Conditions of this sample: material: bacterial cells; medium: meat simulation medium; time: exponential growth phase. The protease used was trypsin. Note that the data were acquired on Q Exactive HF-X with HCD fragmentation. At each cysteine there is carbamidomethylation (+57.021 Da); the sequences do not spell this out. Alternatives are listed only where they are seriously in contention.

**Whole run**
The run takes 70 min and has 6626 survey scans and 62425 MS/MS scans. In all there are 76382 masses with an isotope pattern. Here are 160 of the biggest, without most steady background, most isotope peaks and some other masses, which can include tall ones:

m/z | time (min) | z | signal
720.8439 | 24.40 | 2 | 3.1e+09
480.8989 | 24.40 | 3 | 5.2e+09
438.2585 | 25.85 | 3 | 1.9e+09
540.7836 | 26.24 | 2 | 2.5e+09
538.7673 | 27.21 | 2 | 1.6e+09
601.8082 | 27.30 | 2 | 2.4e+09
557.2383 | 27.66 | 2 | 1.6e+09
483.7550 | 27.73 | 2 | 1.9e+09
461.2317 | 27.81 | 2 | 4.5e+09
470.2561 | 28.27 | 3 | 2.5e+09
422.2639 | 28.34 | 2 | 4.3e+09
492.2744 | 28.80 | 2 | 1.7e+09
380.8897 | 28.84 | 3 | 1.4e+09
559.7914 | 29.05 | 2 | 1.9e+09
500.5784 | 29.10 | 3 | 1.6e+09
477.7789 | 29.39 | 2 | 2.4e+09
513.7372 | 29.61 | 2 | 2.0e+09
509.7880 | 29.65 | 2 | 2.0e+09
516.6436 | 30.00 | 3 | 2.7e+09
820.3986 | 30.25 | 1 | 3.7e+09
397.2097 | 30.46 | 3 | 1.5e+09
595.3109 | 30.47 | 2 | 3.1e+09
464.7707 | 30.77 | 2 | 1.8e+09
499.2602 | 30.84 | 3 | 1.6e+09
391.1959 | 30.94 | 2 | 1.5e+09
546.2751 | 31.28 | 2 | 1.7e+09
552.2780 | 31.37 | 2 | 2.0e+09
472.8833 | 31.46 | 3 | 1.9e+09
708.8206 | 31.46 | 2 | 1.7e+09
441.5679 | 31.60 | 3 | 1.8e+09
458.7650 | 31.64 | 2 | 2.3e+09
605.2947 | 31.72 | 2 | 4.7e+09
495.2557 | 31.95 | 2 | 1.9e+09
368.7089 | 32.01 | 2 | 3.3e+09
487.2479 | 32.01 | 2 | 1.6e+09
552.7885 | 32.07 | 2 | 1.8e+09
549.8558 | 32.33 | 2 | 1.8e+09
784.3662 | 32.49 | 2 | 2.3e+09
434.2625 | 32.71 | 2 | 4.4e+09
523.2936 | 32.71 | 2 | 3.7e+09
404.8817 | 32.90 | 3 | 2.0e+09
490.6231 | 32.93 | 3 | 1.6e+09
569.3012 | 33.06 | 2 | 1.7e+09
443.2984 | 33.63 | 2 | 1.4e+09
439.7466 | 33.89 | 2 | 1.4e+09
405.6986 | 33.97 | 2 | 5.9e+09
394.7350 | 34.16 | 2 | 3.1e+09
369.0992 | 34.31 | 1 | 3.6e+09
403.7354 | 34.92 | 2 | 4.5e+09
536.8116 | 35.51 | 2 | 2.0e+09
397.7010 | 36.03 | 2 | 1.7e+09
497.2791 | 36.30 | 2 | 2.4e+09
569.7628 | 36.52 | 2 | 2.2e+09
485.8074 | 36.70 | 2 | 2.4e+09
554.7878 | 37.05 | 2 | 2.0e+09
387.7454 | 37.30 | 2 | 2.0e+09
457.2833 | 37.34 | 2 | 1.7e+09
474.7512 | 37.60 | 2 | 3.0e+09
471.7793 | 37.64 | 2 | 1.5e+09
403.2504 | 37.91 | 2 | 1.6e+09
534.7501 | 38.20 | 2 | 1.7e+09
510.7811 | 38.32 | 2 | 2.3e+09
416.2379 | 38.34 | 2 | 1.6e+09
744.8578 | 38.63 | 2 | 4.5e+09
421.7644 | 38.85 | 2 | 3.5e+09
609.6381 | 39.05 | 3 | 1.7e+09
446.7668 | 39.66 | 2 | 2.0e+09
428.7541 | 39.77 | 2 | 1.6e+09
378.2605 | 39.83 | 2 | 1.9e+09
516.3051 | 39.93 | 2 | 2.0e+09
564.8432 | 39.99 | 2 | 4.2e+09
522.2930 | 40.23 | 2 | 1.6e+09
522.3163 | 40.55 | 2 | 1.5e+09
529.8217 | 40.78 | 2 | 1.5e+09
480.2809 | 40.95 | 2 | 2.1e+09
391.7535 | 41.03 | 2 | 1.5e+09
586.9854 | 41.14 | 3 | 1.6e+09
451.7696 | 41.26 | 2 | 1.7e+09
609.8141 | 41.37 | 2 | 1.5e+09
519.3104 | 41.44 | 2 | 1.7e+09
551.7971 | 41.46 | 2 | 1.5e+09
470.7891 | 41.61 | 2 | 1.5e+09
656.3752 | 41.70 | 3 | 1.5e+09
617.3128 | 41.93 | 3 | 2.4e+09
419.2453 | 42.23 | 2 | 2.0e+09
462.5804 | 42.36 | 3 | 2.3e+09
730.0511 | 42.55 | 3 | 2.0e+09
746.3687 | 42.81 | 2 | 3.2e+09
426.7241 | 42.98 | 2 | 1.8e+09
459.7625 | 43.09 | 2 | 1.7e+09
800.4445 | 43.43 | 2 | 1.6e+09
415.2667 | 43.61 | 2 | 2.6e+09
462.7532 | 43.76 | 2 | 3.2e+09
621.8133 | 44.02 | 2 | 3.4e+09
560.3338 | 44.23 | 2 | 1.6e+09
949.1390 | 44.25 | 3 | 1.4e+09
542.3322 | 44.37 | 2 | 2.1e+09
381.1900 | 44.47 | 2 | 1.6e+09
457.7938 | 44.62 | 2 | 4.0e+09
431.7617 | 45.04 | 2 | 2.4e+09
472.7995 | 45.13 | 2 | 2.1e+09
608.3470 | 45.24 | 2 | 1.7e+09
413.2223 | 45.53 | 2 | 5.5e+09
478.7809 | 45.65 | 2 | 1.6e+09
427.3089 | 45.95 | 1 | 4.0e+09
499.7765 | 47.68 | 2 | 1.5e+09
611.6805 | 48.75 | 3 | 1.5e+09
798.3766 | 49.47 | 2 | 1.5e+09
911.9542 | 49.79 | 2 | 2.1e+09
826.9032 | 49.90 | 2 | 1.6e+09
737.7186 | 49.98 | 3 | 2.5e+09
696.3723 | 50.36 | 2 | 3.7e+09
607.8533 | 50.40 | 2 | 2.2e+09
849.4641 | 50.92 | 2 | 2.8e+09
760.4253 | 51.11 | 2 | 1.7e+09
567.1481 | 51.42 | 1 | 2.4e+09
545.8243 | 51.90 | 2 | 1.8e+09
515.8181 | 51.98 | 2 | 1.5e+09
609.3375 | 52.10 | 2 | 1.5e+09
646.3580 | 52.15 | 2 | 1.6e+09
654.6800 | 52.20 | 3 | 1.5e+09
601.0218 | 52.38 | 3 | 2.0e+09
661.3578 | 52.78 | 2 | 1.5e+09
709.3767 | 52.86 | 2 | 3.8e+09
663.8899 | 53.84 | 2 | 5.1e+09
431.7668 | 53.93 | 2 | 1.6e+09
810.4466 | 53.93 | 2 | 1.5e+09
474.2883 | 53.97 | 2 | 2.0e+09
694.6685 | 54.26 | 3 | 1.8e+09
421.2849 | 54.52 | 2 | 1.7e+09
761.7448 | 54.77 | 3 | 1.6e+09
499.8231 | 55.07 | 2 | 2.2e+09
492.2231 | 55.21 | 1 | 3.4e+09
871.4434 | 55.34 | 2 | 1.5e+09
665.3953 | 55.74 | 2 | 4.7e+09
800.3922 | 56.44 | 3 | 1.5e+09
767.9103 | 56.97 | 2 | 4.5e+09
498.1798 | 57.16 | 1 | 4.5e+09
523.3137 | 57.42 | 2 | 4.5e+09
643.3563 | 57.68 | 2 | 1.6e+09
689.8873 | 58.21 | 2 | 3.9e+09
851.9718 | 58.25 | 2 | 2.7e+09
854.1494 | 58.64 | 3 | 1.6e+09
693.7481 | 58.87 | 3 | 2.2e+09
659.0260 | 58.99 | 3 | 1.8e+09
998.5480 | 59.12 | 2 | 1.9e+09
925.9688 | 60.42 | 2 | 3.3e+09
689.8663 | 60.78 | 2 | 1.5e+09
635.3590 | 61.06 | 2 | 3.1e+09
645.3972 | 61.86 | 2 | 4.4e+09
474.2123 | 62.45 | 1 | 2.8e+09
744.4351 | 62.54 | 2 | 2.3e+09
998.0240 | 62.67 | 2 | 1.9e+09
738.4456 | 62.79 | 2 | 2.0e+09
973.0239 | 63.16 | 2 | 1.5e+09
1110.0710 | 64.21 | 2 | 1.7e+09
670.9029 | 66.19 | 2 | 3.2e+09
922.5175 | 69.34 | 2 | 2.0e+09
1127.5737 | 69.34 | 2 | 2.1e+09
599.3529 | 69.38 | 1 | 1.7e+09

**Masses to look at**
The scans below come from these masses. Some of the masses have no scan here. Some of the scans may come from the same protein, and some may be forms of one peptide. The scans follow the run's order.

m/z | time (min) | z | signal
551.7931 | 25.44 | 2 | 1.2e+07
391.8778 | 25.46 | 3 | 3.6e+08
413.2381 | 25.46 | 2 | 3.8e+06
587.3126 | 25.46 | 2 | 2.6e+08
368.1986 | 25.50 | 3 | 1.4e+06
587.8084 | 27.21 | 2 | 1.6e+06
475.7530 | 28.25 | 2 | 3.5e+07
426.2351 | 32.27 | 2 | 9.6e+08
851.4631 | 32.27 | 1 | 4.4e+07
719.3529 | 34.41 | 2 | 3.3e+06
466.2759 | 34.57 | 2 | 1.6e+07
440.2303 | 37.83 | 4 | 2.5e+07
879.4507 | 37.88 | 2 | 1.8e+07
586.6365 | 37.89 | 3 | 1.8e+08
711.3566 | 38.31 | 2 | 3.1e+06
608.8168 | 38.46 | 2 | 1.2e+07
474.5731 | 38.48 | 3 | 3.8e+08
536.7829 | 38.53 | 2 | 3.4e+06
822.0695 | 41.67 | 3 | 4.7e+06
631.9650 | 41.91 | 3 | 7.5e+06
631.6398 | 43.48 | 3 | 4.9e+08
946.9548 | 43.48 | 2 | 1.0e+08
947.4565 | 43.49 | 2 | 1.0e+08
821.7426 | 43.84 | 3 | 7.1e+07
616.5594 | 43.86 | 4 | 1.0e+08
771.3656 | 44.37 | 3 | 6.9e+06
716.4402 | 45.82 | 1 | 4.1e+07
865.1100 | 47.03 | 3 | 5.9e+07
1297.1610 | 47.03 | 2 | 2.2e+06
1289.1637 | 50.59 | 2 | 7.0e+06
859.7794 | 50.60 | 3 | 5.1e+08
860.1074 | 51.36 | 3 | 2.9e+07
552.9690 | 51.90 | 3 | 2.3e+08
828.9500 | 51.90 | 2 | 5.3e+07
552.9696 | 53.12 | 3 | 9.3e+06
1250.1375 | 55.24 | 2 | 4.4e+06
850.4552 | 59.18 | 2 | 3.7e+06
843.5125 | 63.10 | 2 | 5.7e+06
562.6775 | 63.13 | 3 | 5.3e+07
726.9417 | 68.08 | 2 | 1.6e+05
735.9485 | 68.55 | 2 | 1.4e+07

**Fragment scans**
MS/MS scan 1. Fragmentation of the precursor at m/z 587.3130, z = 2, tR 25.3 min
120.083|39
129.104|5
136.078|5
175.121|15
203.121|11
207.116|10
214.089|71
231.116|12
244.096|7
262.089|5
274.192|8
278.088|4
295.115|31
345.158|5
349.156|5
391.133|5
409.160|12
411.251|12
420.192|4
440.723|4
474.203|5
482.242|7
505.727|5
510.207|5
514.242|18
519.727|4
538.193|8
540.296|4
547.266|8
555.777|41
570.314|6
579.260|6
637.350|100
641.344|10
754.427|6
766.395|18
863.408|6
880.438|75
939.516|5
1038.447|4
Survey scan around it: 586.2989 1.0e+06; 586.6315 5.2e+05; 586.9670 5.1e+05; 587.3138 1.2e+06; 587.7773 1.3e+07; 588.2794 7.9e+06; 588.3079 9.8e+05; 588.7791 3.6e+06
Peptide candidates:
1) AYNAIAHGTGAK (90%)
Source protein: 2,3-bisphosphoglycerate-independent phosphoglycerate mutase (gpmI, A0AAW9K1F3)
Fragment ions:
y1-H2O 129.104
immonium Y 136.078
a2 207.116
b3 349.156
b4 420.192
y6 570.314
y7 641.344
y8 754.427
y10 939.516
Probable second peptide in the scan: FM[Oxidation]NEPEHVR, charge 2, m/z 587.78; its peaks: y1 175.121, y2 274.192, b2 295.115, b3 409.160, y3 411.251, y4 540.296, y5 637.350, y6 766.395, y7 880.438

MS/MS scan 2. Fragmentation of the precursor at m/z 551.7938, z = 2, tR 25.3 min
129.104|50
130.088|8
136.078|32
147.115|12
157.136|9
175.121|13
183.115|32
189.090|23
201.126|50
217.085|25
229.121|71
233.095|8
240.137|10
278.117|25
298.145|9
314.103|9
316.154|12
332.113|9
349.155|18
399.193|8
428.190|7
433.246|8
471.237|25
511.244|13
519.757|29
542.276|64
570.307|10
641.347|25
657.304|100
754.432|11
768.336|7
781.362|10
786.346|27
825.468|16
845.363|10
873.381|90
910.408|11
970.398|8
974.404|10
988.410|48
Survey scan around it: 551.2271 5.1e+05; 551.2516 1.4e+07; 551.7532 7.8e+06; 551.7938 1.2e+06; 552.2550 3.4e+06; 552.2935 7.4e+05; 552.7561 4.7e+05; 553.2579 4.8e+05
Against scan 1, this peptide measures about 71.04 Da lighter. The two peak together, so the shorter may have broken off the longer in the ion source. Recurring here: that scan's y6, y7 and y8. Shifted by that mass: that scan's b3 to 278.117 (b2 here), b4 to 349.155 (b3 here).
Peptide candidates:
1) YNAIAHGTGAK (99%)
Source protein: 2,3-bisphosphoglycerate-independent phosphoglycerate mutase (gpmI, A0AAW9K1F3)
Fragment ions:
y1-H2O 129.104
y1-NH3 130.088
immonium Y 136.078
y1 147.115
y2-NH3 201.126
b2 278.117
b3 349.155
y5 433.246
y6 570.307
y7 641.347
y8 754.432
y9 825.468

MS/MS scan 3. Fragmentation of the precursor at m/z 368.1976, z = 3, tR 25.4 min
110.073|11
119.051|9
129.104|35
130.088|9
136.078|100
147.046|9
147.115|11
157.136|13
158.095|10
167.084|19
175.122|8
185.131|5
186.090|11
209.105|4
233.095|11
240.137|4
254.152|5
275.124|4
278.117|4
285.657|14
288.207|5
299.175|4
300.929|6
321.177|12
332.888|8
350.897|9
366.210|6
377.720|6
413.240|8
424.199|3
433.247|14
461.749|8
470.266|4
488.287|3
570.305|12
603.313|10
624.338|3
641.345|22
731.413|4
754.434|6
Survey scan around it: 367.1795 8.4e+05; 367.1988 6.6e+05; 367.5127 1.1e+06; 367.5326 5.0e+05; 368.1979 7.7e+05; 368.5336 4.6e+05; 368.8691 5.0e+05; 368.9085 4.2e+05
Same neutral mass as scan 2, in a different charge state and at about the same time. Shared peaks include that scan's b2, y1, y5, y6, y7 and y8.
Peptide candidates:
1) YNAIAHGTGAK (99%)
Source protein: 2,3-bisphosphoglycerate-independent phosphoglycerate mutase (gpmI, A0AAW9K1F3)
Fragment ions:
immonium H 110.073
y1-H2O 129.104
y1-NH3 130.088
immonium Y 136.078
y1 147.115
internal AI-CO 157.136
internal NA-CO 158.095
internal AI 185.131
internal NA 186.090
internal AH 209.105
b2 278.117
y6^2 285.657
internal NAI 299.175
y7^2 321.177
y8^2 377.720
y9^2 413.240
y5 433.247
y10-NH3^2 461.749
y10^2 470.266
y6 570.305
y7 641.345
y8 754.434

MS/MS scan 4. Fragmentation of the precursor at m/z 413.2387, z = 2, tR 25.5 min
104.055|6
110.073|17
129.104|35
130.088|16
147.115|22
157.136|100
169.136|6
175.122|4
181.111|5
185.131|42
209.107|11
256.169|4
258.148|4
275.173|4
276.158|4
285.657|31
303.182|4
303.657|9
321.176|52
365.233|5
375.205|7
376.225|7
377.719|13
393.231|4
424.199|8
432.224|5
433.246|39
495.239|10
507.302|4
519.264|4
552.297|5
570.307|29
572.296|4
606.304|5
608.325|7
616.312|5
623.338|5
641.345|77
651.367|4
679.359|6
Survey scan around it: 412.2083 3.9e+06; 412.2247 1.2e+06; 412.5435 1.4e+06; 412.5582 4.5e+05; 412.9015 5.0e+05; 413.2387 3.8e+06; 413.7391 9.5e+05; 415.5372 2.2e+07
Compared with scan 3, the neutral mass is about 277.11 Da lighter. Shared peaks include that scan's y1, y5, y6, y6^2, y7, y7^2 and y8^2.
Peptide candidates:
1) AIAHGTGAK (99%)
Source protein: 2,3-bisphosphoglycerate-independent phosphoglycerate mutase (gpmI, A0AAW9K1F3)
Fragment ions:
immonium H 110.073
y1-H2O 129.104
y1-NH3 130.088
y1 147.115
a2 157.136
internal AH-CO 181.111
b2 185.131
internal AH 209.107
b3 256.169
y3-NH3 258.148
y3 275.173
y6^2 285.657
y7^2 321.176
a4 365.233
y4 376.225
y8^2 377.719
b4 393.231
y5 433.246
y6-H2O 552.297
y6 570.307
b7 608.325
y7-H2O 623.338
y7 641.345
a8 651.367
b8 679.359

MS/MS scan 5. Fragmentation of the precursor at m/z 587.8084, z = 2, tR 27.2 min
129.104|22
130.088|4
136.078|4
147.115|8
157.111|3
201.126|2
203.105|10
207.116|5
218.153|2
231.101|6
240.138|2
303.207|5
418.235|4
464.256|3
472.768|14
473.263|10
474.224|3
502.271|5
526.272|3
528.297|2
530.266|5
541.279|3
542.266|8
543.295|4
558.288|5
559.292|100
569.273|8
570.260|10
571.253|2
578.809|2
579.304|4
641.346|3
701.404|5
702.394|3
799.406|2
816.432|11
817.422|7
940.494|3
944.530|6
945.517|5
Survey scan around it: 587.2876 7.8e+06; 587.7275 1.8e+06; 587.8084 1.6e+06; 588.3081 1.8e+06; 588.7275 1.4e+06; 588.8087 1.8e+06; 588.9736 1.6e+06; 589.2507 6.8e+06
Peptide candidates:
1) AYN[Deamidated]AIAHGTGAK (25%)
2) AYNAIAHGTGAK selected as M+1 (5%)
Source protein: 2,3-bisphosphoglycerate-independent phosphoglycerate mutase (gpmI, A0AAW9K1F3), if the peptide is right
Fragment ions, taking the likeliest candidate:
y1-NH3 130.088
immonium Y 136.078
y1 147.115
y2-NH3 201.126
a2 207.116
y2 218.153
y7 641.346
y10 940.494

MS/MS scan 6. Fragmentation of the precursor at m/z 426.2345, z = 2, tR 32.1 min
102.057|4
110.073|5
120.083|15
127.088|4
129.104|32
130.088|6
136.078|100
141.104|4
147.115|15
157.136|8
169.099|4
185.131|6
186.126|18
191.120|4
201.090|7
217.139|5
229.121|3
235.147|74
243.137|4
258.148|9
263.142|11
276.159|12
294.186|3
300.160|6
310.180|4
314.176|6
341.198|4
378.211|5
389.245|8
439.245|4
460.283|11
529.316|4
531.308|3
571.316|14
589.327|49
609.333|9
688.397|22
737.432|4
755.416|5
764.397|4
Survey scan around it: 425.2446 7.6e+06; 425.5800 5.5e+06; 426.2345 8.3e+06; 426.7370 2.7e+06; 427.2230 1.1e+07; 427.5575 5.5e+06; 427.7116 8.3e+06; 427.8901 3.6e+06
Peptide candidates:
1) YVEALEK (99%)
Source protein: 2,3-bisphosphoglycerate-independent phosphoglycerate mutase (gpmI, A0AAW9K1F3)
Fragment ions:
immonium E 102.057
y1-H2O 129.104
y1-NH3 130.088
immonium Y 136.078
y1 147.115
internal AL-CO 157.136
internal AL 185.131
internal EA 201.090
internal VE 229.121
a2 235.147
internal LE 243.137
y2-H2O 258.148
b2 263.142
y2 276.159
internal VEA 300.160
internal EAL 314.176
y3 389.245
y4 460.283
y5-H2O 571.316
y5 589.327
y6 688.397

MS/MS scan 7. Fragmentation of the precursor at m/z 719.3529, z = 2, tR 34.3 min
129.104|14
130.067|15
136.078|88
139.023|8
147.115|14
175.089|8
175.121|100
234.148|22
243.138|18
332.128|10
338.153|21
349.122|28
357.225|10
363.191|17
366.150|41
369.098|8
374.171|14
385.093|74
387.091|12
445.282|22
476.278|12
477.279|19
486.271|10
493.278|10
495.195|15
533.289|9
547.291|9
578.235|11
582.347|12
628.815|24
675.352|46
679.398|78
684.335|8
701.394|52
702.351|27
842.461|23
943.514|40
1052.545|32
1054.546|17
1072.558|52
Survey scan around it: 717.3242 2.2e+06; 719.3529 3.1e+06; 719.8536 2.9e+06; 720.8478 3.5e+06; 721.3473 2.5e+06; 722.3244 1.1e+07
Peptide candidates:
1) YW[Oxidation]ETYPHGQLK (75%)
Source protein: 2,3-bisphosphoglycerate-independent phosphoglycerate mutase (gpmI, A0AAW9K1F3), if the peptide is right
Fragment ions:
y1-H2O 129.104
immonium Y 136.078
y1 147.115
internal W[Oxidation]E 332.128
a2 338.153
b2 366.150
y4 445.282
b3 495.195
internal PHGQL 533.289
b4-H2O 578.235
y5 582.347
y10-H2O^2 628.815
y6 679.398
y7 842.461
y8 943.514
y9-H2O 1054.546
y9 1072.558

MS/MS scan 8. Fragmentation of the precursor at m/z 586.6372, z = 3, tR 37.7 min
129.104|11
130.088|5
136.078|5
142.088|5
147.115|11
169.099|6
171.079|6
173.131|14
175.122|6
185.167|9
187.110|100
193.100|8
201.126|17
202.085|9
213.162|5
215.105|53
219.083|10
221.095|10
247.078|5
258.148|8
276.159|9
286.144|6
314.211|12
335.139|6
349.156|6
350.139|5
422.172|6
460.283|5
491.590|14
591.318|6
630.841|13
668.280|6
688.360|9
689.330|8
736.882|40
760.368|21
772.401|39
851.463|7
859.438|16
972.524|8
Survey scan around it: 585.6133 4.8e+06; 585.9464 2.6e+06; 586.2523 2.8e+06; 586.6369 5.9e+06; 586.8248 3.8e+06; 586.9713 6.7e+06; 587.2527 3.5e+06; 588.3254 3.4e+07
Against scan 6, this peptide measures about 906.44 Da heavier. The peaks in common include scan 6's y1, y2 and y4.
Peptide candidates:
1) DVAPDSGHKYVEALEK (90%)
Source protein: 2,3-bisphosphoglycerate-independent phosphoglycerate mutase (gpmI, A0AAW9K1F3)
Fragment ions:
y1-H2O 129.104
y1-NH3 130.088
immonium Y 136.078
y1 147.115
internal AP 169.099
a2 187.110
b2 215.105
a3 258.148
y2 276.159
b3 286.144
y4 460.283
y13^3 491.590
y11^2 630.841
y12^2 688.360
y13^2 736.882
y14^2 772.401
y7 851.463
Probable second peptide in the scan: SIIVAQEAADR, charge 2, m/z 586.83; its peaks: y1 175.122, b2 201.126, b3 314.211, y6 689.330, y7 760.368, y8 859.438, y9 972.524

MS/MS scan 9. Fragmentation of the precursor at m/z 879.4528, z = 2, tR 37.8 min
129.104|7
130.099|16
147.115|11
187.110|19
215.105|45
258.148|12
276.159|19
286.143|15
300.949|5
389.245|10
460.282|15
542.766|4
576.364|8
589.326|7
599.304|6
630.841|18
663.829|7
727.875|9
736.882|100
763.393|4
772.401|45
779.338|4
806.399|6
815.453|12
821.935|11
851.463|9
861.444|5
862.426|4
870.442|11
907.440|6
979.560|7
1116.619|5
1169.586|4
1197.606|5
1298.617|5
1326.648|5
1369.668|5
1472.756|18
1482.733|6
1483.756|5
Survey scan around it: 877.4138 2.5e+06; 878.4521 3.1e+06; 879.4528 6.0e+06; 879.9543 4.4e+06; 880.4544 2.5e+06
Same neutral mass as scan 8, at another charge and at about the same time. Recurring here: that scan's b3, y1, y2, y4, y7, y11^2, y13^2 and y14^2.
Peptide candidates:
1) DVAPDSGHKYVEALEK (99%)
Source protein: 2,3-bisphosphoglycerate-independent phosphoglycerate mutase (gpmI, A0AAW9K1F3)
Fragment ions:
y1-H2O 129.104
y1 147.115
a2 187.110
b2 215.105
a3 258.148
y2 276.159
b3 286.143
y3 389.245
y4 460.282
y5 589.326
y11^2 630.841
y13-H2O^2 727.875
y13^2 736.882
y14-H2O^2 763.393
y14^2 772.401
b8 779.338
b15^2 806.399
y15^2 821.935
y7 851.463
precursor-H2O^2 870.442
b9 907.440
y8 979.560
y9 1116.619
b12 1298.617
b13 1369.668
y13 1472.756
b14 1482.733

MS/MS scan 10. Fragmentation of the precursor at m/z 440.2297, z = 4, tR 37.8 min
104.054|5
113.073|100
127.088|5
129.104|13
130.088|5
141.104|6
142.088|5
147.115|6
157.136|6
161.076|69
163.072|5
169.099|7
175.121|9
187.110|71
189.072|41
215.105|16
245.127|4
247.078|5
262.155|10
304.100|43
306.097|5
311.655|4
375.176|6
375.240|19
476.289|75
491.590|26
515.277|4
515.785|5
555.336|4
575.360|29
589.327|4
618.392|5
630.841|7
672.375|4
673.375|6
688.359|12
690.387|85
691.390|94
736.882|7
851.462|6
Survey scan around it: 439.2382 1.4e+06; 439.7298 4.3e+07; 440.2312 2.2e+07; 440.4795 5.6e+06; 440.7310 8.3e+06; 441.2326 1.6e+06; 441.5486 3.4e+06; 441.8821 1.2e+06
Same neutral mass as scan 8, in a different charge state and at about the same time. Shared peaks include scan 8's b2, y1, y7, y11^2, y12^2, y13^2 and y13^3.
Peptide candidates:
1) DVAPDSGHKYVEALEK (90%)
Source protein: 2,3-bisphosphoglycerate-independent phosphoglycerate mutase (gpmI, A0AAW9K1F3)
Fragment ions:
y1-H2O 129.104
y1-NH3 130.088
y1 147.115
a2 187.110
b2 215.105
y13^3 491.590
y5 589.327
y11^2 630.841
y12^2 688.359
y13^2 736.882
y7 851.462
Probable second peptide in the scan: GMDVTLSR, charge 2, m/z 439.73; its peaks: y1 175.121, b2 189.072, y2 262.155, b3 304.100, y3 375.240, y4 476.289, y5 575.360, y6 690.387

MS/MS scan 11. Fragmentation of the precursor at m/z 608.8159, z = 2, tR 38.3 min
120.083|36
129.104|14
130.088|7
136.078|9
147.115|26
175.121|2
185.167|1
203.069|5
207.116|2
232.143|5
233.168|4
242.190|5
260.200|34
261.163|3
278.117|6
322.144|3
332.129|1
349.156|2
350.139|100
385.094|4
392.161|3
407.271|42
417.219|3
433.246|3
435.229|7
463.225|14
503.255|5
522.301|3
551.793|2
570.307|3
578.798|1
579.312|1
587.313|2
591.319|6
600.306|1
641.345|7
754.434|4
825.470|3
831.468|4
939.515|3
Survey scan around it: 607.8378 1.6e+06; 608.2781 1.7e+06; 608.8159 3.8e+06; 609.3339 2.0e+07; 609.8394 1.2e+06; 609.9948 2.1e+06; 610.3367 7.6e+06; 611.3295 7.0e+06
Compared with scan 1, this peptide measures about 43.01 Da heavier. The peaks in common include scan 1's y6, y7, y8 and y10. Moved by the same mass: scan 1's b3 to 392.161.
Peptide candidates:
1) [Carbamyl]-AYNAIAHGTGAK (85%)
Source protein: 2,3-bisphosphoglycerate-independent phosphoglycerate mutase (gpmI, A0AAW9K1F3)
Fragment ions:
y1-H2O 129.104
y1-NH3 130.088
immonium Y 136.078
y1 147.115
b2 278.117
b3 392.161
y5 433.246
y11^2 551.793
y6 570.307
precursor-NH3^2 600.306
y7 641.345
y8 754.434
y9 825.470
y10 939.515

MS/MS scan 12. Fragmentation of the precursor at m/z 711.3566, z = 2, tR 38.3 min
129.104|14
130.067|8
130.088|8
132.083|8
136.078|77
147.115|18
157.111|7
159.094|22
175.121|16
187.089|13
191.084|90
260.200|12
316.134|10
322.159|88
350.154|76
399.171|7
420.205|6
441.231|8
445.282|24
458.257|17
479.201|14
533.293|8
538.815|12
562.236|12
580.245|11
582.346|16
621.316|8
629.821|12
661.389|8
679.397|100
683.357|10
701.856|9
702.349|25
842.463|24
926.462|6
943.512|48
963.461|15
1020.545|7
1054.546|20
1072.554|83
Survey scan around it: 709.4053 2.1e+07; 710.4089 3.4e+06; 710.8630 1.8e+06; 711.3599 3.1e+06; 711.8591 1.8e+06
Peptide candidates:
1) YWETYPHGQLK (99%)
Source protein: 2,3-bisphosphoglycerate-independent phosphoglycerate mutase (gpmI, A0AAW9K1F3)
Fragment ions:
y1-H2O 129.104
y1-NH3 130.088
immonium Y 136.078
y1 147.115
immonium W 159.094
y2 260.200
internal WE 316.134
a2 322.159
b2 350.154
internal PHGQ 420.205
y4 445.282
b3 479.201
internal PHGQL 533.293
b4-H2O 562.236
b4 580.245
y5 582.346
y10^2 629.821
y6 679.397
precursor-H2O^2 702.349
y7 842.463
y8 943.512
y9-H2O 1054.546
y9 1072.554

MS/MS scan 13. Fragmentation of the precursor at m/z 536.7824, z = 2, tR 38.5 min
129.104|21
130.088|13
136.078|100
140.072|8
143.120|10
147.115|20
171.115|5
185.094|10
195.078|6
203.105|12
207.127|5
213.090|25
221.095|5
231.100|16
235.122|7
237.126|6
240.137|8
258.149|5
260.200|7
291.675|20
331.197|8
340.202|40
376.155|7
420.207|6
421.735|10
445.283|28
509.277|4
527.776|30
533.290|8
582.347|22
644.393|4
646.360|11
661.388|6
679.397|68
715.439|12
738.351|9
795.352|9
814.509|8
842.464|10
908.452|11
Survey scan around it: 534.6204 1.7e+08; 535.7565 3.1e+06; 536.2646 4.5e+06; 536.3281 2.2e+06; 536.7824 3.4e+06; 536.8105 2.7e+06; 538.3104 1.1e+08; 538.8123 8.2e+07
Relative to scan 12, the neutral mass is about 349.15 Da lighter. The peaks in common include that scan's y1, y2, y4, y5, y6 and y7. Moved by the same mass: scan 12's b4 to 231.100 (b2 here).
Peptide candidates:
1) ETYPHGQLK (99%)
Source protein: 2,3-bisphosphoglycerate-independent phosphoglycerate mutase (gpmI, A0AAW9K1F3)
Fragment ions:
y1-H2O 129.104
y1-NH3 130.088
immonium Y 136.078
y1 147.115
a2 203.105
internal PH-CO 207.127
b2-H2O 213.090
b2 231.100
internal PH 235.122
y2 260.200
y5^2 291.675
y6^2 340.202
b3-H2O 376.155
internal PHGQ 420.207
y7^2 421.735
y4 445.283
precursor-H2O^2 527.776
internal PHGQL 533.290
y5 582.347
y6 679.397
b7-H2O 795.352
y7 842.464

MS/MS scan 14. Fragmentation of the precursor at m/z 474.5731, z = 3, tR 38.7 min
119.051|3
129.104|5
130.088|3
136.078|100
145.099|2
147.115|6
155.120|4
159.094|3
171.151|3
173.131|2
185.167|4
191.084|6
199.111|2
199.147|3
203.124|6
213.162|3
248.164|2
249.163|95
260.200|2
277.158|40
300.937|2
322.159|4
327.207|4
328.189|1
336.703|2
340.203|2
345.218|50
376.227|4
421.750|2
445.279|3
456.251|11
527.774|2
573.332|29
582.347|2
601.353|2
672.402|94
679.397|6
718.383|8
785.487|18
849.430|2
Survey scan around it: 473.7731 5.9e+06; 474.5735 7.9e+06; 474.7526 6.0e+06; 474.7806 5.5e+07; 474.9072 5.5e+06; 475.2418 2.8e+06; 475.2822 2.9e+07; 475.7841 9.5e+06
Same neutral mass as scan 12, at another charge and at about the same time. The peaks in common include scan 12's y1, y2, y4, y5 and y6.
Peptide candidates:
1) YWETYPHGQLK (90%)
Source protein: 2,3-bisphosphoglycerate-independent phosphoglycerate mutase (gpmI, A0AAW9K1F3)
Fragment ions:
y1-H2O 129.104
y1-NH3 130.088
immonium Y 136.078
y1 147.115
immonium W 159.094
y2 260.200
a2 322.159
y6^2 340.203
y4 445.279
y9-H2O^2 527.774
y5 582.347
y6 679.397

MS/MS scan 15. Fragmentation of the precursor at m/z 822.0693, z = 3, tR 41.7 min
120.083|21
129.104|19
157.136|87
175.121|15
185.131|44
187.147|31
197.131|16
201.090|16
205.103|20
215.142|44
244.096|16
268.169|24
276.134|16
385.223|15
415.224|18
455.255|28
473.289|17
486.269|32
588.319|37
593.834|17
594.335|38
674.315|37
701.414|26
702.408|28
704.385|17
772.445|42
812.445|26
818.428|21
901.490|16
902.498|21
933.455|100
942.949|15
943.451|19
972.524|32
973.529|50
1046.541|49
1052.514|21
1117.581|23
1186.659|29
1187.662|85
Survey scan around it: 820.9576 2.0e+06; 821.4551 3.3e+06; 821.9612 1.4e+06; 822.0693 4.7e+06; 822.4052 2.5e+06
Peptide candidates:
1) AIEEKEFQENEALN[Deamidated]NAFTHTK (80%)
2) AIEEKEFQENEALNN[Deamidated]AFTHTK (5%)
Source protein: 2,3-bisphosphoglycerate-independent phosphoglycerate mutase (gpmI, A0AAW9K1F3)
Fragment ions, taking the likeliest candidate:
immonium F 120.083
y1-H2O 129.104
a2 157.136
b2 185.131
y3 385.223
y4 486.269
b11^2 674.315
y6 704.385
y7 818.428
y8 933.455
y9 1046.541
y10 1117.581

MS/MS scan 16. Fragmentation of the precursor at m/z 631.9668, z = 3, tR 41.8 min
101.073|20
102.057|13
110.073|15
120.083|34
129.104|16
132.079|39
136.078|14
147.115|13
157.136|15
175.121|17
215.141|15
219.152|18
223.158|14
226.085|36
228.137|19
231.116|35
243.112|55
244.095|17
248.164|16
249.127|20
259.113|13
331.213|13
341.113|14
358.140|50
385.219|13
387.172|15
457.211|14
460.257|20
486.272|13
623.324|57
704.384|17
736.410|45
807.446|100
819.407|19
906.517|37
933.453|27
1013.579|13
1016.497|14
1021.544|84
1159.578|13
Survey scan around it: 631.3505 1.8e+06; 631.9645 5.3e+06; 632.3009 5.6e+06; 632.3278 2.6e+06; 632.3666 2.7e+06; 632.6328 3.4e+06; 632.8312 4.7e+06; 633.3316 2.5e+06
Peptide candidates:
1) EFQENEALNN[Deamidated]AFTHTK (85%)
Source protein: 2,3-bisphosphoglycerate-independent phosphoglycerate mutase (gpmI, A0AAW9K1F3)
Fragment ions:
immonium Q 101.073
a1 102.057
immonium H 110.073
immonium F 120.083
y1-H2O 129.104
y1 147.115
y2 248.164
a2 249.127
b2-H2O 259.113
y3 385.219
b3-H2O 387.172
y4 486.272
y6 704.384
y7 819.407
y8 933.453

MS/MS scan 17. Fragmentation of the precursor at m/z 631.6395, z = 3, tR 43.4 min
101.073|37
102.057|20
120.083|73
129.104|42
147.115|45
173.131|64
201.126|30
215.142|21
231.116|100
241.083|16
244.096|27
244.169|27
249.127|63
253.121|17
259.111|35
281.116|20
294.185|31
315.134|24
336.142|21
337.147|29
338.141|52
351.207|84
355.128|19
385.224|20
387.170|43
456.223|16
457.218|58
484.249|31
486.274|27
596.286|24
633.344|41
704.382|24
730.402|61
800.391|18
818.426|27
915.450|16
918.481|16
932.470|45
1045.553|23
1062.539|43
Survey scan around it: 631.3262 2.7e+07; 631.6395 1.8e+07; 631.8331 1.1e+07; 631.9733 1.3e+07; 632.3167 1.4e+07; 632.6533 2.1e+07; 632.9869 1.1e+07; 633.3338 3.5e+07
Against scan 16, the neutral mass is about 0.98 Da lighter. Shared peaks include that scan's y1, y3, y4 and y6. Moved by the same mass: that scan's y7 to 818.426, y8 to 932.470.
Peptide candidates:
1) EFQENEALNNAFTHTK (99%)
Source protein: 2,3-bisphosphoglycerate-independent phosphoglycerate mutase (gpmI, A0AAW9K1F3)
Fragment ions:
immonium Q 101.073
a1 102.057
immonium F 120.083
y1-H2O 129.104
y1 147.115
a2 249.127
b2-H2O 259.111
internal NEA 315.134
y3 385.224
b3-H2O 387.170
y4 486.274
y5 633.344
y6 704.382
y14-NH3^2 800.391
y7 818.426
y8-NH3 915.450
y8 932.470
y9 1045.553

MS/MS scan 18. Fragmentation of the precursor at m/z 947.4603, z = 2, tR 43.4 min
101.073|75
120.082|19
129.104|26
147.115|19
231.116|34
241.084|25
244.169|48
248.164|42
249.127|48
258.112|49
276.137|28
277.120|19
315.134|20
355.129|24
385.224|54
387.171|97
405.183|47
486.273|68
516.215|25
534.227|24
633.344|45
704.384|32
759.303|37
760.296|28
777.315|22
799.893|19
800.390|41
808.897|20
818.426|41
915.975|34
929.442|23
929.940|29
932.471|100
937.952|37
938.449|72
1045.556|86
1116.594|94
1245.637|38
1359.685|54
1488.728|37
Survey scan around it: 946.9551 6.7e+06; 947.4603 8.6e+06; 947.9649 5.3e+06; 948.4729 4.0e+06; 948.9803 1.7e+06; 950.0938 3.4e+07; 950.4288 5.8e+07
Peptide candidates:
1) EFQENEALNNAFTHTK selected as M+1 (99%)
Source protein: 2,3-bisphosphoglycerate-independent phosphoglycerate mutase (gpmI, A0AAW9K1F3)
Fragment ions:
immonium Q 101.073
immonium F 120.082
y1-H2O 129.104
y1 147.115
y2 248.164
a2 249.127
internal QE 258.112
internal FQ 276.137
b2 277.120
internal NEA 315.134
y3 385.224
b3-H2O 387.171
b3 405.183
y4 486.273
b4-H2O 516.215
b4 534.227
y5 633.344
y6 704.384
b6-H2O 759.303
b6 777.315
y14-H2O^2 799.893
y14-NH3^2 800.390
y14^2 808.897
y7 818.426
y8 932.471
precursor-H2O^2 937.952
precursor-NH3^2 938.449
y9 1045.556
y10 1116.594
y11 1245.637
y12 1359.685
y13 1488.728

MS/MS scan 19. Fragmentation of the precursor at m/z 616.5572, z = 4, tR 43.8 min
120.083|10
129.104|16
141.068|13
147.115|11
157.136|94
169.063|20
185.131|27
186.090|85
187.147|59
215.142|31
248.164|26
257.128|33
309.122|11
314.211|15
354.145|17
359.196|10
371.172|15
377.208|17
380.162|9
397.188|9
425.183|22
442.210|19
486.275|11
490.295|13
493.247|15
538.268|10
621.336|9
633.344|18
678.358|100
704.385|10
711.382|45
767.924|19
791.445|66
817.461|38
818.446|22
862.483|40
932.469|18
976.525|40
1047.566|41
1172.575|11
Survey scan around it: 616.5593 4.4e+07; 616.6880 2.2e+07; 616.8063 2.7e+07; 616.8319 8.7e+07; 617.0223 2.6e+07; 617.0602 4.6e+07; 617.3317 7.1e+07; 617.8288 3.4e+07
Relative to scan 17, this peptide measures about 570.30 Da heavier. Shared peaks include scan 17's y1, y4, y5, y6 and y8.
Peptide candidates:
1) AIEEKEFQENEALNNAFTHTK (90%)
Source protein: 2,3-bisphosphoglycerate-independent phosphoglycerate mutase (gpmI, A0AAW9K1F3)
Fragment ions:
immonium F 120.083
y1-H2O 129.104
y1 147.115
a2 157.136
b2 185.131
y2 248.164
y4 486.275
y18^4 538.268
y5 633.344
y6 704.385
y8 932.469
Probable second peptide in the scan: ANANALGMIETK, charge 2, m/z 616.83; its peaks: b2 186.090, b3 257.128, b4 371.172, y3 377.208, b5 442.210, y4 490.295, y5 621.336, y6 678.358, y7 791.445, y8 862.483, y9 976.525, y10 1047.566

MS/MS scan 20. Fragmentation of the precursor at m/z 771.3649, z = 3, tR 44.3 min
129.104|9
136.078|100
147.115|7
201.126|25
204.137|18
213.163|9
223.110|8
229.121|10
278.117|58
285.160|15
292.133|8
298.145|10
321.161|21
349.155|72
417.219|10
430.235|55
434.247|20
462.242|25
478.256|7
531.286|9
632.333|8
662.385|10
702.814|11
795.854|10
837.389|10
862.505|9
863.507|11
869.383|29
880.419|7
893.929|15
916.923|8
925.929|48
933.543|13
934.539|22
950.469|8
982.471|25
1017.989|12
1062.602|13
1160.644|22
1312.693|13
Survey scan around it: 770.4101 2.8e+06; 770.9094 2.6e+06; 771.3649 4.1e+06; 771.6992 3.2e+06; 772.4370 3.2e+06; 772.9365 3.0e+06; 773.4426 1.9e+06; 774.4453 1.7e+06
Peptide candidates:
1) GGYAIIFADHGNSETM[Oxidation]TTPEGK (99%)
Source protein: a variant or close relative of 2,3-bisphosphoglycerate-independent phosphoglycerate mutase (gpmI, A0AAW9K1F3)
Fragment ions:
y1-H2O 129.104
immonium Y 136.078
y1 147.115
y2 204.137
b3 278.117
internal GYA 292.133
a4 321.161
b4 349.155
y4 430.235
a5 434.247
b5 462.242
y5 531.286
y6 632.333
y13^2 702.814
y15^2 795.854
y16-CH4SO^2 837.389
y16^2 869.383
y8 880.419
y17-CH4SO^2 893.929
y17-H2O^2 916.923
y17^2 925.929
y18-CH4SO^2 950.469
y18^2 982.471
y19^2 1017.989

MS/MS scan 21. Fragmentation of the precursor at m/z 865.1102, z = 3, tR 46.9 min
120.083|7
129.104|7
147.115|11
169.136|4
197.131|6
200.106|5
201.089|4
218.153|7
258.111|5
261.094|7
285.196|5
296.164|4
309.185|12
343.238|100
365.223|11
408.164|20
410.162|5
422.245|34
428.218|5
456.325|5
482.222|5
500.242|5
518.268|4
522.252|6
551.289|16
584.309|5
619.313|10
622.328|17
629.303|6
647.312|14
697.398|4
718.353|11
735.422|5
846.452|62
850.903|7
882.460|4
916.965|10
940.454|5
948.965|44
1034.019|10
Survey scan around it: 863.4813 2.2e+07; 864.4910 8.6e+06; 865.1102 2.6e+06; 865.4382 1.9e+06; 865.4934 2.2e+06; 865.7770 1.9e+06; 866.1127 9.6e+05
Peptide candidates:
1) AAGLDVGLPVGQM[Oxidation]GNSEVGHTNIGAGR (90%)
Source protein: 2,3-bisphosphoglycerate-independent phosphoglycerate mutase (gpmI, A0AAW9K1F3)
Fragment ions:
b3 200.106
b5 428.218
b7 584.309
b8 697.398
y17^2 850.903
y9 882.460
y19-CH4SO^2 916.965
y19-NH3^2 940.454
y19^2 948.965
y21^2 1034.019

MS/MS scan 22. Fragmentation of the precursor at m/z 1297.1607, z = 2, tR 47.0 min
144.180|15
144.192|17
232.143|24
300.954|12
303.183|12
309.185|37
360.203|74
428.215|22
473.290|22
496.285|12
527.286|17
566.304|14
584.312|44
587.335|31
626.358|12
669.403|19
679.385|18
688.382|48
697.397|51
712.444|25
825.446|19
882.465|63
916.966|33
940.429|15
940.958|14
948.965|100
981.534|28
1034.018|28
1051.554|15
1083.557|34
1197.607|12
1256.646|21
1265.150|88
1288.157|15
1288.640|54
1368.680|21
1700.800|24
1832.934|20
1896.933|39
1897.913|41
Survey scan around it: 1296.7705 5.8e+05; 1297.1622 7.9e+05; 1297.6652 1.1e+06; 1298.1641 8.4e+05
The same neutral mass as scan 21, in a different charge state and at about the same time. Recurring here: scan 21's b5, b7, b8, y9, y19^2 and y21^2.
Peptide candidates:
1) AAGLDVGLPVGQM[Oxidation]GNSEVGHTNIGAGR (99%)
Source protein: 2,3-bisphosphoglycerate-independent phosphoglycerate mutase (gpmI, A0AAW9K1F3)
Fragment ions:
y2 232.143
y3 303.183
y4 360.203
b5 428.215
y5 473.290
b6 527.286
b7-H2O 566.304
b7 584.312
y6 587.335
a8 669.403
b8-H2O 679.385
y7 688.382
b8 697.397
y8 825.446
y9 882.465
y19-CH4SO^2 916.966
y19^2 948.965
y10 981.534
y21^2 1034.018
y22-CH4SO^2 1051.554
y22^2 1083.557
y12 1197.607
precursor-H2O^2 1288.157
precursor-NH3^2 1288.640
y14 1368.680
y17 1700.800
y19-CH4SO 1832.934
y19 1896.933

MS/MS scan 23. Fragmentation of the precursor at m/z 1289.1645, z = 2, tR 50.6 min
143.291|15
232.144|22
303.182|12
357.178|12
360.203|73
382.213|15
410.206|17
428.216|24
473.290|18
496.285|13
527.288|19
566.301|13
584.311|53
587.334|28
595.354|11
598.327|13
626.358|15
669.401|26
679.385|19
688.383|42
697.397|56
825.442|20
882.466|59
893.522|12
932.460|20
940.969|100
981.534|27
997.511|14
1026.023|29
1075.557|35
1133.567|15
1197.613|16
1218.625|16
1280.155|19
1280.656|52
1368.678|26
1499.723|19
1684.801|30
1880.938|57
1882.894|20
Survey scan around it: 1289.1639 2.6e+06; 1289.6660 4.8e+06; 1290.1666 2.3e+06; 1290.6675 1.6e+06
Compared with scan 22, the neutral mass is about 15.99 Da lighter. The peaks in common include that scan's y5, y6, y7, y8, y9, y10, y12 and y14. Moved by the same mass, divided by the ion's charge: that scan's y17 to 1684.801, y19 to 1880.938, y19^2 to 940.969, y21^2 to 1026.023, y22^2 to 1075.557.
Peptide candidates:
1) AAGLDVGLPVGQMGNSEVGHTNIGAGR (99%)
Source protein: 2,3-bisphosphoglycerate-independent phosphoglycerate mutase (gpmI, A0AAW9K1F3)
Fragment ions:
y2 232.144
y3 303.182
y4 360.203
internal PVGQ 382.213
b5-H2O 410.206
b5 428.216
y5 473.290
b6 527.288
b7-H2O 566.301
b7 584.311
y6 587.334
a8 669.401
b8-H2O 679.385
y7 688.383
b8 697.397
y8 825.442
y9 882.466
b10 893.522
y19-NH3^2 932.460
y19^2 940.969
y10 981.534
y20^2 997.511
y21^2 1026.023
y22^2 1075.557
y12 1197.613
precursor-H2O^2 1280.155
precursor-NH3^2 1280.656
y14 1368.678
y15 1499.723
y17 1684.801
y19 1880.938

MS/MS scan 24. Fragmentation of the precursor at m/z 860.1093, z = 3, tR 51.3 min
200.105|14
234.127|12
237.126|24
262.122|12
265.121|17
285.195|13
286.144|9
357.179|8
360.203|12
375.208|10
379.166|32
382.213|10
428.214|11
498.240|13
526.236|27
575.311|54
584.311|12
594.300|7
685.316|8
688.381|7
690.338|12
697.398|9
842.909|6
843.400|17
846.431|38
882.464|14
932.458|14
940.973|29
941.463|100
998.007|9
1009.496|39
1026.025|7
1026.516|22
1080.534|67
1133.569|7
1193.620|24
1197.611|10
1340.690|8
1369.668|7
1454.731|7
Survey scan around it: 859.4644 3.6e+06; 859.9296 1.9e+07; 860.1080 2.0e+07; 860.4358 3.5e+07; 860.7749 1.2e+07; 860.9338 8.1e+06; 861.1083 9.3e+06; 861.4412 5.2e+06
Compared with scan 23, the neutral mass is about 0.99 Da heavier. Shared peaks include that scan's b5, b7, b8, y4, y7, y9 and y12. Moved by the same mass, divided by the ion's charge: that scan's y14 to 1369.668, y19^2 to 941.463, y20^2 to 998.007, y21^2 to 1026.516.
Peptide candidates:
1) AAGLDVGLPVGQMGN[Deamidated]SEVGHTNIGAGR (85%)
Source protein: 2,3-bisphosphoglycerate-independent phosphoglycerate mutase (gpmI, A0AAW9K1F3)
Fragment ions:
b3 200.105
internal GLD 286.144
internal AGLD 357.179
y4 360.203
internal PVGQ 382.213
b5 428.214
b7 584.311
y7 688.381
b8 697.398
y17^2 843.400
y9 882.464
y19-H2O^2 932.458
y19^2 941.463
y20^2 998.007
y21^2 1026.516
y23^2 1133.569
y12 1197.611
y14 1369.668

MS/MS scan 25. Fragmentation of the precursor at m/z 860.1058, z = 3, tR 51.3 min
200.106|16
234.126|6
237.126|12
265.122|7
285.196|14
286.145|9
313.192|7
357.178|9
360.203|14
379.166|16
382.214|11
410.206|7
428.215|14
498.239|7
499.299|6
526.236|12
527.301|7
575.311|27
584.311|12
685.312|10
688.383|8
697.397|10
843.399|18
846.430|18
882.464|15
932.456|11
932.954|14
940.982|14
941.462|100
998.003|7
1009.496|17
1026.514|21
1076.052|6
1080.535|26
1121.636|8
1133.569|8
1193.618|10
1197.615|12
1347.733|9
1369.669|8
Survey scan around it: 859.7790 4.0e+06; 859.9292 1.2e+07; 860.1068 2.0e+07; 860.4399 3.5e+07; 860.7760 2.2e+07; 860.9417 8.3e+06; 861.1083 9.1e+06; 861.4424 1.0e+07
The same precursor as scan 24 and at about the same time. Shared peaks include that scan's y9, y12, y14, y17^2, y19^2, y20^2, y21^2 and y23^2.
Peptide candidates:
1) AAGLDVGLPVGQMGN[Deamidated]SEVGHTNIGAGR (85%)
Source protein: 2,3-bisphosphoglycerate-independent phosphoglycerate mutase (gpmI, A0AAW9K1F3)
Fragment ions:
b3 200.106
a4 285.196
internal GLD 286.145
b4 313.192
y4 360.203
internal PVGQ 382.214
b5-H2O 410.206
b5 428.215
b7 584.311
y7 688.383
b8 697.397
y17^2 843.399
y9 882.464
y19-H2O^2 932.456
y19-NH3^2 932.954
y19^2 941.462
y20^2 998.003
y21^2 1026.514
y22^2 1076.052
y23^2 1133.569
y12 1197.615
y14 1369.669

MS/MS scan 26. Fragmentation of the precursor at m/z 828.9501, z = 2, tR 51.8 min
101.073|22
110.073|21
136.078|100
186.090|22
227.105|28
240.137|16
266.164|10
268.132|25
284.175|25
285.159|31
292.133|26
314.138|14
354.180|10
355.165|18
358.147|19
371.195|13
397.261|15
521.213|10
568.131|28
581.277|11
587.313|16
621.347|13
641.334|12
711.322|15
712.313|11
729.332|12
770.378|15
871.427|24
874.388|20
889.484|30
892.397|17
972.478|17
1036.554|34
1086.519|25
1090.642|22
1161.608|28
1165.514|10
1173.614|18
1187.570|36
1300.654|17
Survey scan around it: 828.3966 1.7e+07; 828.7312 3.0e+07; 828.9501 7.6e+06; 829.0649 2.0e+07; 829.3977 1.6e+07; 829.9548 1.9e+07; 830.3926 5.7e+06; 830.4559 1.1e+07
Peptide candidates:
1) ALADLHFGEIATVSGR (90%)
Source protein: 2,3-bisphosphoglycerate-independent phosphoglycerate mutase (gpmI, A0AAW9K1F3)
Fragment ions:
immonium H 110.073
b4 371.195
y11^2 587.313
b6 621.347
y9 889.484
y10 1036.554
y11 1173.614

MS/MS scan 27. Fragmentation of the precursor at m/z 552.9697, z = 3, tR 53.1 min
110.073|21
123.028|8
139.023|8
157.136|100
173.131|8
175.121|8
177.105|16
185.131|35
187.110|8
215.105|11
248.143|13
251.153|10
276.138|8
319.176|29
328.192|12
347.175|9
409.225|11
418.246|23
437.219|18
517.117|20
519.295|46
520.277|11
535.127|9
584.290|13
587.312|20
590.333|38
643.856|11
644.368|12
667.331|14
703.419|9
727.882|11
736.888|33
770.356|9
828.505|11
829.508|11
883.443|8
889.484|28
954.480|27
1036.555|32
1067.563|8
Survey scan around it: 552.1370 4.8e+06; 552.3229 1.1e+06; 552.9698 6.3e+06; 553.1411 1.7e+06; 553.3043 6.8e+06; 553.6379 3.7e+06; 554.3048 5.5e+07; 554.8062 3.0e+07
Same neutral mass as scan 26, at another charge. Shared peaks include scan 26's y9, y10 and y11^2.
Peptide candidates:
1) ALADLHFGEIATVSGR (99%)
Source protein: 2,3-bisphosphoglycerate-independent phosphoglycerate mutase (gpmI, A0AAW9K1F3)
Fragment ions:
immonium H 110.073
a2 157.136
y1 175.121
b2 185.131
internal VS 187.110
internal LH 251.153
y3 319.176
y4 418.246
internal ADLH 437.219
y5 519.295
y11^2 587.312
y6 590.333
y12^2 643.856
y7 703.419
y14-H2O^2 727.882
y14^2 736.888
y9 889.484
b9 954.480
y10 1036.555
b10 1067.563

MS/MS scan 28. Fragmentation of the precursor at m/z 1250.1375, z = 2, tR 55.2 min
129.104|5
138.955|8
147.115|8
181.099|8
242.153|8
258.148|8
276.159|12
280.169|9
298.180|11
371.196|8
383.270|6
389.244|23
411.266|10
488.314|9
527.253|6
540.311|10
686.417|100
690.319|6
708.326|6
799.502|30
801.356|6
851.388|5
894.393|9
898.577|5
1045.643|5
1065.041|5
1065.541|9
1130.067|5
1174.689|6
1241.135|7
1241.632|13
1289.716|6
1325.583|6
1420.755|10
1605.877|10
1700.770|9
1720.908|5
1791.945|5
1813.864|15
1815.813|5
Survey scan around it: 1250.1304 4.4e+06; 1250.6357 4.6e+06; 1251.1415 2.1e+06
Peptide candidates:
1) AAVESSYADGKMDEFVLPTVIEK (99%)
Source protein: 2,3-bisphosphoglycerate-independent phosphoglycerate mutase (gpmI, A0AAW9K1F3)
Fragment ions:
y1-H2O 129.104
y1 147.115
b3 242.153
y2-H2O 258.148
y2 276.159
internal PTV-H2O 280.169
internal PTV 298.180
b4 371.196
y3 389.244
internal VLPT 411.266
y4 488.314
b6-H2O 527.253
internal PTVIE 540.311
y6 686.417
b7-H2O 690.319
b7 708.326
y7 799.502
b15^2 801.356
b9 894.393
y8 898.577
y9 1045.643
y19^2 1065.041
y19^2 iso1 1065.541
y10 1174.689
precursor-H2O^2 1241.135
precursor-NH3^2 1241.632
y11 1289.716
b13 1325.583
y12 1420.755
y14 1605.877
b16 1700.770
y15 1720.908
y16 1791.945
b17 1813.864

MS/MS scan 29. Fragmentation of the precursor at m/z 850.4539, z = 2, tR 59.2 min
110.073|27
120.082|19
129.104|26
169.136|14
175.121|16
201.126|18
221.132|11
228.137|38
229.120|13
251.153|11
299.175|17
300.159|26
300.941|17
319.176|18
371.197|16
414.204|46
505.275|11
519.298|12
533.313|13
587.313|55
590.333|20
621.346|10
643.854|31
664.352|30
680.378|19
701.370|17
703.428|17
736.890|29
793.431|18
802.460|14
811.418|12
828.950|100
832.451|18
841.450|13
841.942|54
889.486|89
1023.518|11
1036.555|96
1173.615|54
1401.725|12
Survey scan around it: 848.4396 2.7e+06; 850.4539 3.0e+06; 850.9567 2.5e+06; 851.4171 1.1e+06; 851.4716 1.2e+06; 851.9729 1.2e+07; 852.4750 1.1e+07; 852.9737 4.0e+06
Compared with scan 27, the neutral mass is about 43.01 Da heavier. Shared peaks include that scan's y3, y5, y6, y9, y10, y11^2, y12^2 and y14^2. Moved by the same mass: scan 27's b2 to 228.137.
Peptide candidates:
1) [Carbamyl]-ALADLHFGEIATVSGR (90%)
Source protein: 2,3-bisphosphoglycerate-independent phosphoglycerate mutase (gpmI, A0AAW9K1F3)
Fragment ions:
immonium H 110.073
immonium F 120.082
y1 175.121
internal TV 201.126
b2 228.137
internal DL 229.120
internal LH 251.153
b3 299.175
internal LAD 300.159
y3 319.176
internal GEIA 371.197
b4 414.204
y5 519.298
y11^2 587.313
y6 590.333
y12^2 643.854
b6 664.352
y13^2 701.370
y14^2 736.890
y15^2 793.431
b7 811.418
precursor-H2O^2 841.450
precursor-NH3^2 841.942
y9 889.486
y10 1036.555
y11 1173.615
y13 1401.725

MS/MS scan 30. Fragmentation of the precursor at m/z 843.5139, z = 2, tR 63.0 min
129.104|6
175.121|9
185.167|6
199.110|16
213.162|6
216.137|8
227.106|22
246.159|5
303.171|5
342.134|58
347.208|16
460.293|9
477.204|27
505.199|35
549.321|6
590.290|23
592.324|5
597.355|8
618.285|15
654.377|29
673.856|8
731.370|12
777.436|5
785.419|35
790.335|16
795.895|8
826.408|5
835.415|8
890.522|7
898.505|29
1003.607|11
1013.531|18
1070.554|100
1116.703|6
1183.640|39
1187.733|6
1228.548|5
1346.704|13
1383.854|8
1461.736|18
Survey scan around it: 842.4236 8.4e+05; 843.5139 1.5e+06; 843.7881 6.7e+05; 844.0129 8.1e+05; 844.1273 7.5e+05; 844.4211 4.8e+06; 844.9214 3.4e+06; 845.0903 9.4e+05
Peptide candidates:
1) SKSPVAIIILDGFGLR (90%)
Source protein: 2,3-bisphosphoglycerate-independent phosphoglycerate mutase (gpmI, A0AAW9K1F3)
Fragment ions:
y1 175.121
b2-NH3 199.110
b2 216.137
b3 303.171
y5 549.321
y7 777.436
y8 890.522
y9 1003.607
y10 1116.703
y11 1187.733
y13 1383.854

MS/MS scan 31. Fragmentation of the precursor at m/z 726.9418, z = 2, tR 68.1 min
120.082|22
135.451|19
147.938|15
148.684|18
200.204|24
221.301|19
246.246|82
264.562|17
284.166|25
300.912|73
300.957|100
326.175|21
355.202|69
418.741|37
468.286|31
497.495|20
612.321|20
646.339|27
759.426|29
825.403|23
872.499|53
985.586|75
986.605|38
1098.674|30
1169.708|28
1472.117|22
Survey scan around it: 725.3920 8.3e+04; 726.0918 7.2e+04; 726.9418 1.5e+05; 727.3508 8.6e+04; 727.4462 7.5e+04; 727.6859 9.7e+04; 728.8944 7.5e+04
Peptide candidates:
1) SPVAIIILD[Dehydrated]GFGLR (35%)
Source protein: 2,3-bisphosphoglycerate-independent phosphoglycerate mutase (gpmI, A0AAW9K1F3), if the peptide is right
Fragment ions:
immonium F 120.082
b3 284.166
b4 355.202
b5 468.286
y6 646.339
y7 759.426
y8 872.499
y9 985.586
y10 1098.674
y11 1169.708

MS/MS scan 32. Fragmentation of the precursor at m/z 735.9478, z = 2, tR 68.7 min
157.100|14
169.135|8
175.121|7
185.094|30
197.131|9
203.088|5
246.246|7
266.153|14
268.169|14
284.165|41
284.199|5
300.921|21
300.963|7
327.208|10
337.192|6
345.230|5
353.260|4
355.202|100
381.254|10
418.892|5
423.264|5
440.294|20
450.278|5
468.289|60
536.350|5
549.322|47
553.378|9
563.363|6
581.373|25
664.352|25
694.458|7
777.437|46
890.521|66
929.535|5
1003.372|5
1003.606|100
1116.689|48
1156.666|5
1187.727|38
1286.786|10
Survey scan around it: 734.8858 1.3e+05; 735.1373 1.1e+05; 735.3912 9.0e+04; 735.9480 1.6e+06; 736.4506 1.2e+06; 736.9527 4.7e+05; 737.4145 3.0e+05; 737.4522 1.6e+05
Relative to scan 30, the neutral mass is about 215.13 Da lighter. The peaks in common include that scan's y1, y5, y7, y8, y9, y10 and y11.
Peptide candidates:
1) SPVAIIILDGFGLR (99%)
Source protein: 2,3-bisphosphoglycerate-independent phosphoglycerate mutase (gpmI, A0AAW9K1F3)
Fragment ions:
a2 157.100
internal PV-CO 169.135
y1 175.121
b2 185.094
internal PV 197.131
b3-H2O 266.153
internal PVA 268.169
b3 284.165
internal VAI 284.199
a4 327.208
b4-H2O 337.192
y3 345.230
b4 355.202
internal PVAI 381.254
a5 440.294
b5-H2O 450.278
b5 468.289
y5 549.322
a6 553.378
b6-H2O 563.363
b6 581.373
y6 664.352
b7 694.458
y7 777.437
y8 890.521
y9 1003.606
y10 1116.689
y11 1187.727

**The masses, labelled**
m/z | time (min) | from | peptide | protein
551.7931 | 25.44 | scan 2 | YNAIAHGTGAK | gpmI
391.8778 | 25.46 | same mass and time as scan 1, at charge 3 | AYNAIAHGTGAK | gpmI
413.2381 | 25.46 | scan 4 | AIAHGTGAK | gpmI
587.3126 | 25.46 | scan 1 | AYNAIAHGTGAK | gpmI
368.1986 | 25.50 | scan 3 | YNAIAHGTGAK | gpmI
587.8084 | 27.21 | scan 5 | AYN[Deamidated]AIAHGTGAK (only a guess) | gpmI, if the peptide is right
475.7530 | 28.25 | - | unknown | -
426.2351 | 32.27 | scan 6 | YVEALEK | gpmI
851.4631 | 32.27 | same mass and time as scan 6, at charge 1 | YVEALEK | gpmI
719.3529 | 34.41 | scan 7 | YW[Oxidation]ETYPHGQLK (uncertain) | gpmI, if the peptide is right
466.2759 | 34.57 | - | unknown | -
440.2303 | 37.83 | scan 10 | DVAPDSGHKYVEALEK | gpmI
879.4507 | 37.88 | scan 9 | DVAPDSGHKYVEALEK | gpmI
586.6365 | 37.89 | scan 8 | DVAPDSGHKYVEALEK | gpmI
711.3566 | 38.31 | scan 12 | YWETYPHGQLK | gpmI
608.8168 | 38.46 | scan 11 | [Carbamyl]-AYNAIAHGTGAK | gpmI
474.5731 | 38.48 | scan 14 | YWETYPHGQLK | gpmI
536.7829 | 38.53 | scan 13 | ETYPHGQLK | gpmI
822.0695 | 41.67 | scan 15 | AIEEKEFQENEALN[Deamidated]NAFTHTK (site uncertain) | gpmI
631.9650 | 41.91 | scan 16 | EFQENEALNN[Deamidated]AFTHTK | gpmI
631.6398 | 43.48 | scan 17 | EFQENEALNNAFTHTK | gpmI
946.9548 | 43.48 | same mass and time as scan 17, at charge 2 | EFQENEALNNAFTHTK | gpmI
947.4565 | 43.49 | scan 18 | EFQENEALNNAFTHTK selected as M+1 | gpmI
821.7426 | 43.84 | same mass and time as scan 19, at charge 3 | AIEEKEFQENEALNNAFTHTK | gpmI
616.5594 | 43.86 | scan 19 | AIEEKEFQENEALNNAFTHTK | gpmI
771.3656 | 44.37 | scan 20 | GGYAIIFADHGNSETM[Oxidation]TTPEGK | a variant or close relative of gpmI
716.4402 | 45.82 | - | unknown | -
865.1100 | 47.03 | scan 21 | AAGLDVGLPVGQM[Oxidation]GNSEVGHTNIGAGR | gpmI
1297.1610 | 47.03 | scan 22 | AAGLDVGLPVGQM[Oxidation]GNSEVGHTNIGAGR | gpmI
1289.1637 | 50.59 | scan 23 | AAGLDVGLPVGQMGNSEVGHTNIGAGR | gpmI
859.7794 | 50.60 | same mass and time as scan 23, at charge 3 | AAGLDVGLPVGQMGNSEVGHTNIGAGR | gpmI
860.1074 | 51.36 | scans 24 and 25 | AAGLDVGLPVGQMGN[Deamidated]SEVGHTNIGAGR | gpmI
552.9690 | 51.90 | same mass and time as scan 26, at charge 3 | ALADLHFGEIATVSGR | gpmI
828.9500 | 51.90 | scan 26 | ALADLHFGEIATVSGR | gpmI
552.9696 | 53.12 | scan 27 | ALADLHFGEIATVSGR | gpmI
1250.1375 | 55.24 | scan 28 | AAVESSYADGKMDEFVLPTVIEK | gpmI
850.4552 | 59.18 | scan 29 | [Carbamyl]-ALADLHFGEIATVSGR | gpmI
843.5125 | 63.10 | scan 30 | SKSPVAIIILDGFGLR | gpmI
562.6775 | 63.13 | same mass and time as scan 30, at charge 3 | SKSPVAIIILDGFGLR | gpmI
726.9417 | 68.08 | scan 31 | SPVAIIILD[Dehydrated]GFGLR (only a guess) | gpmI, if the peptide is right
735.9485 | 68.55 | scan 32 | SPVAIIILDGFGLR | gpmI

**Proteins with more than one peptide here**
- Scans 1, 2, 3, 4, 6, 8, 9, 10, 11, 12, 13, 14, 15, 16, 17, 18, 19, 20, 21, 22, 23, 24, 25, 26, 27, 28, 29, 30 and 32: 15 peptides of 2,3-bisphosphoglycerate-independent phosphoglycerate mutase (gpmI, A0AAW9K1F3) or of its close relatives. Scans 5, 7 and 31 may belong here too.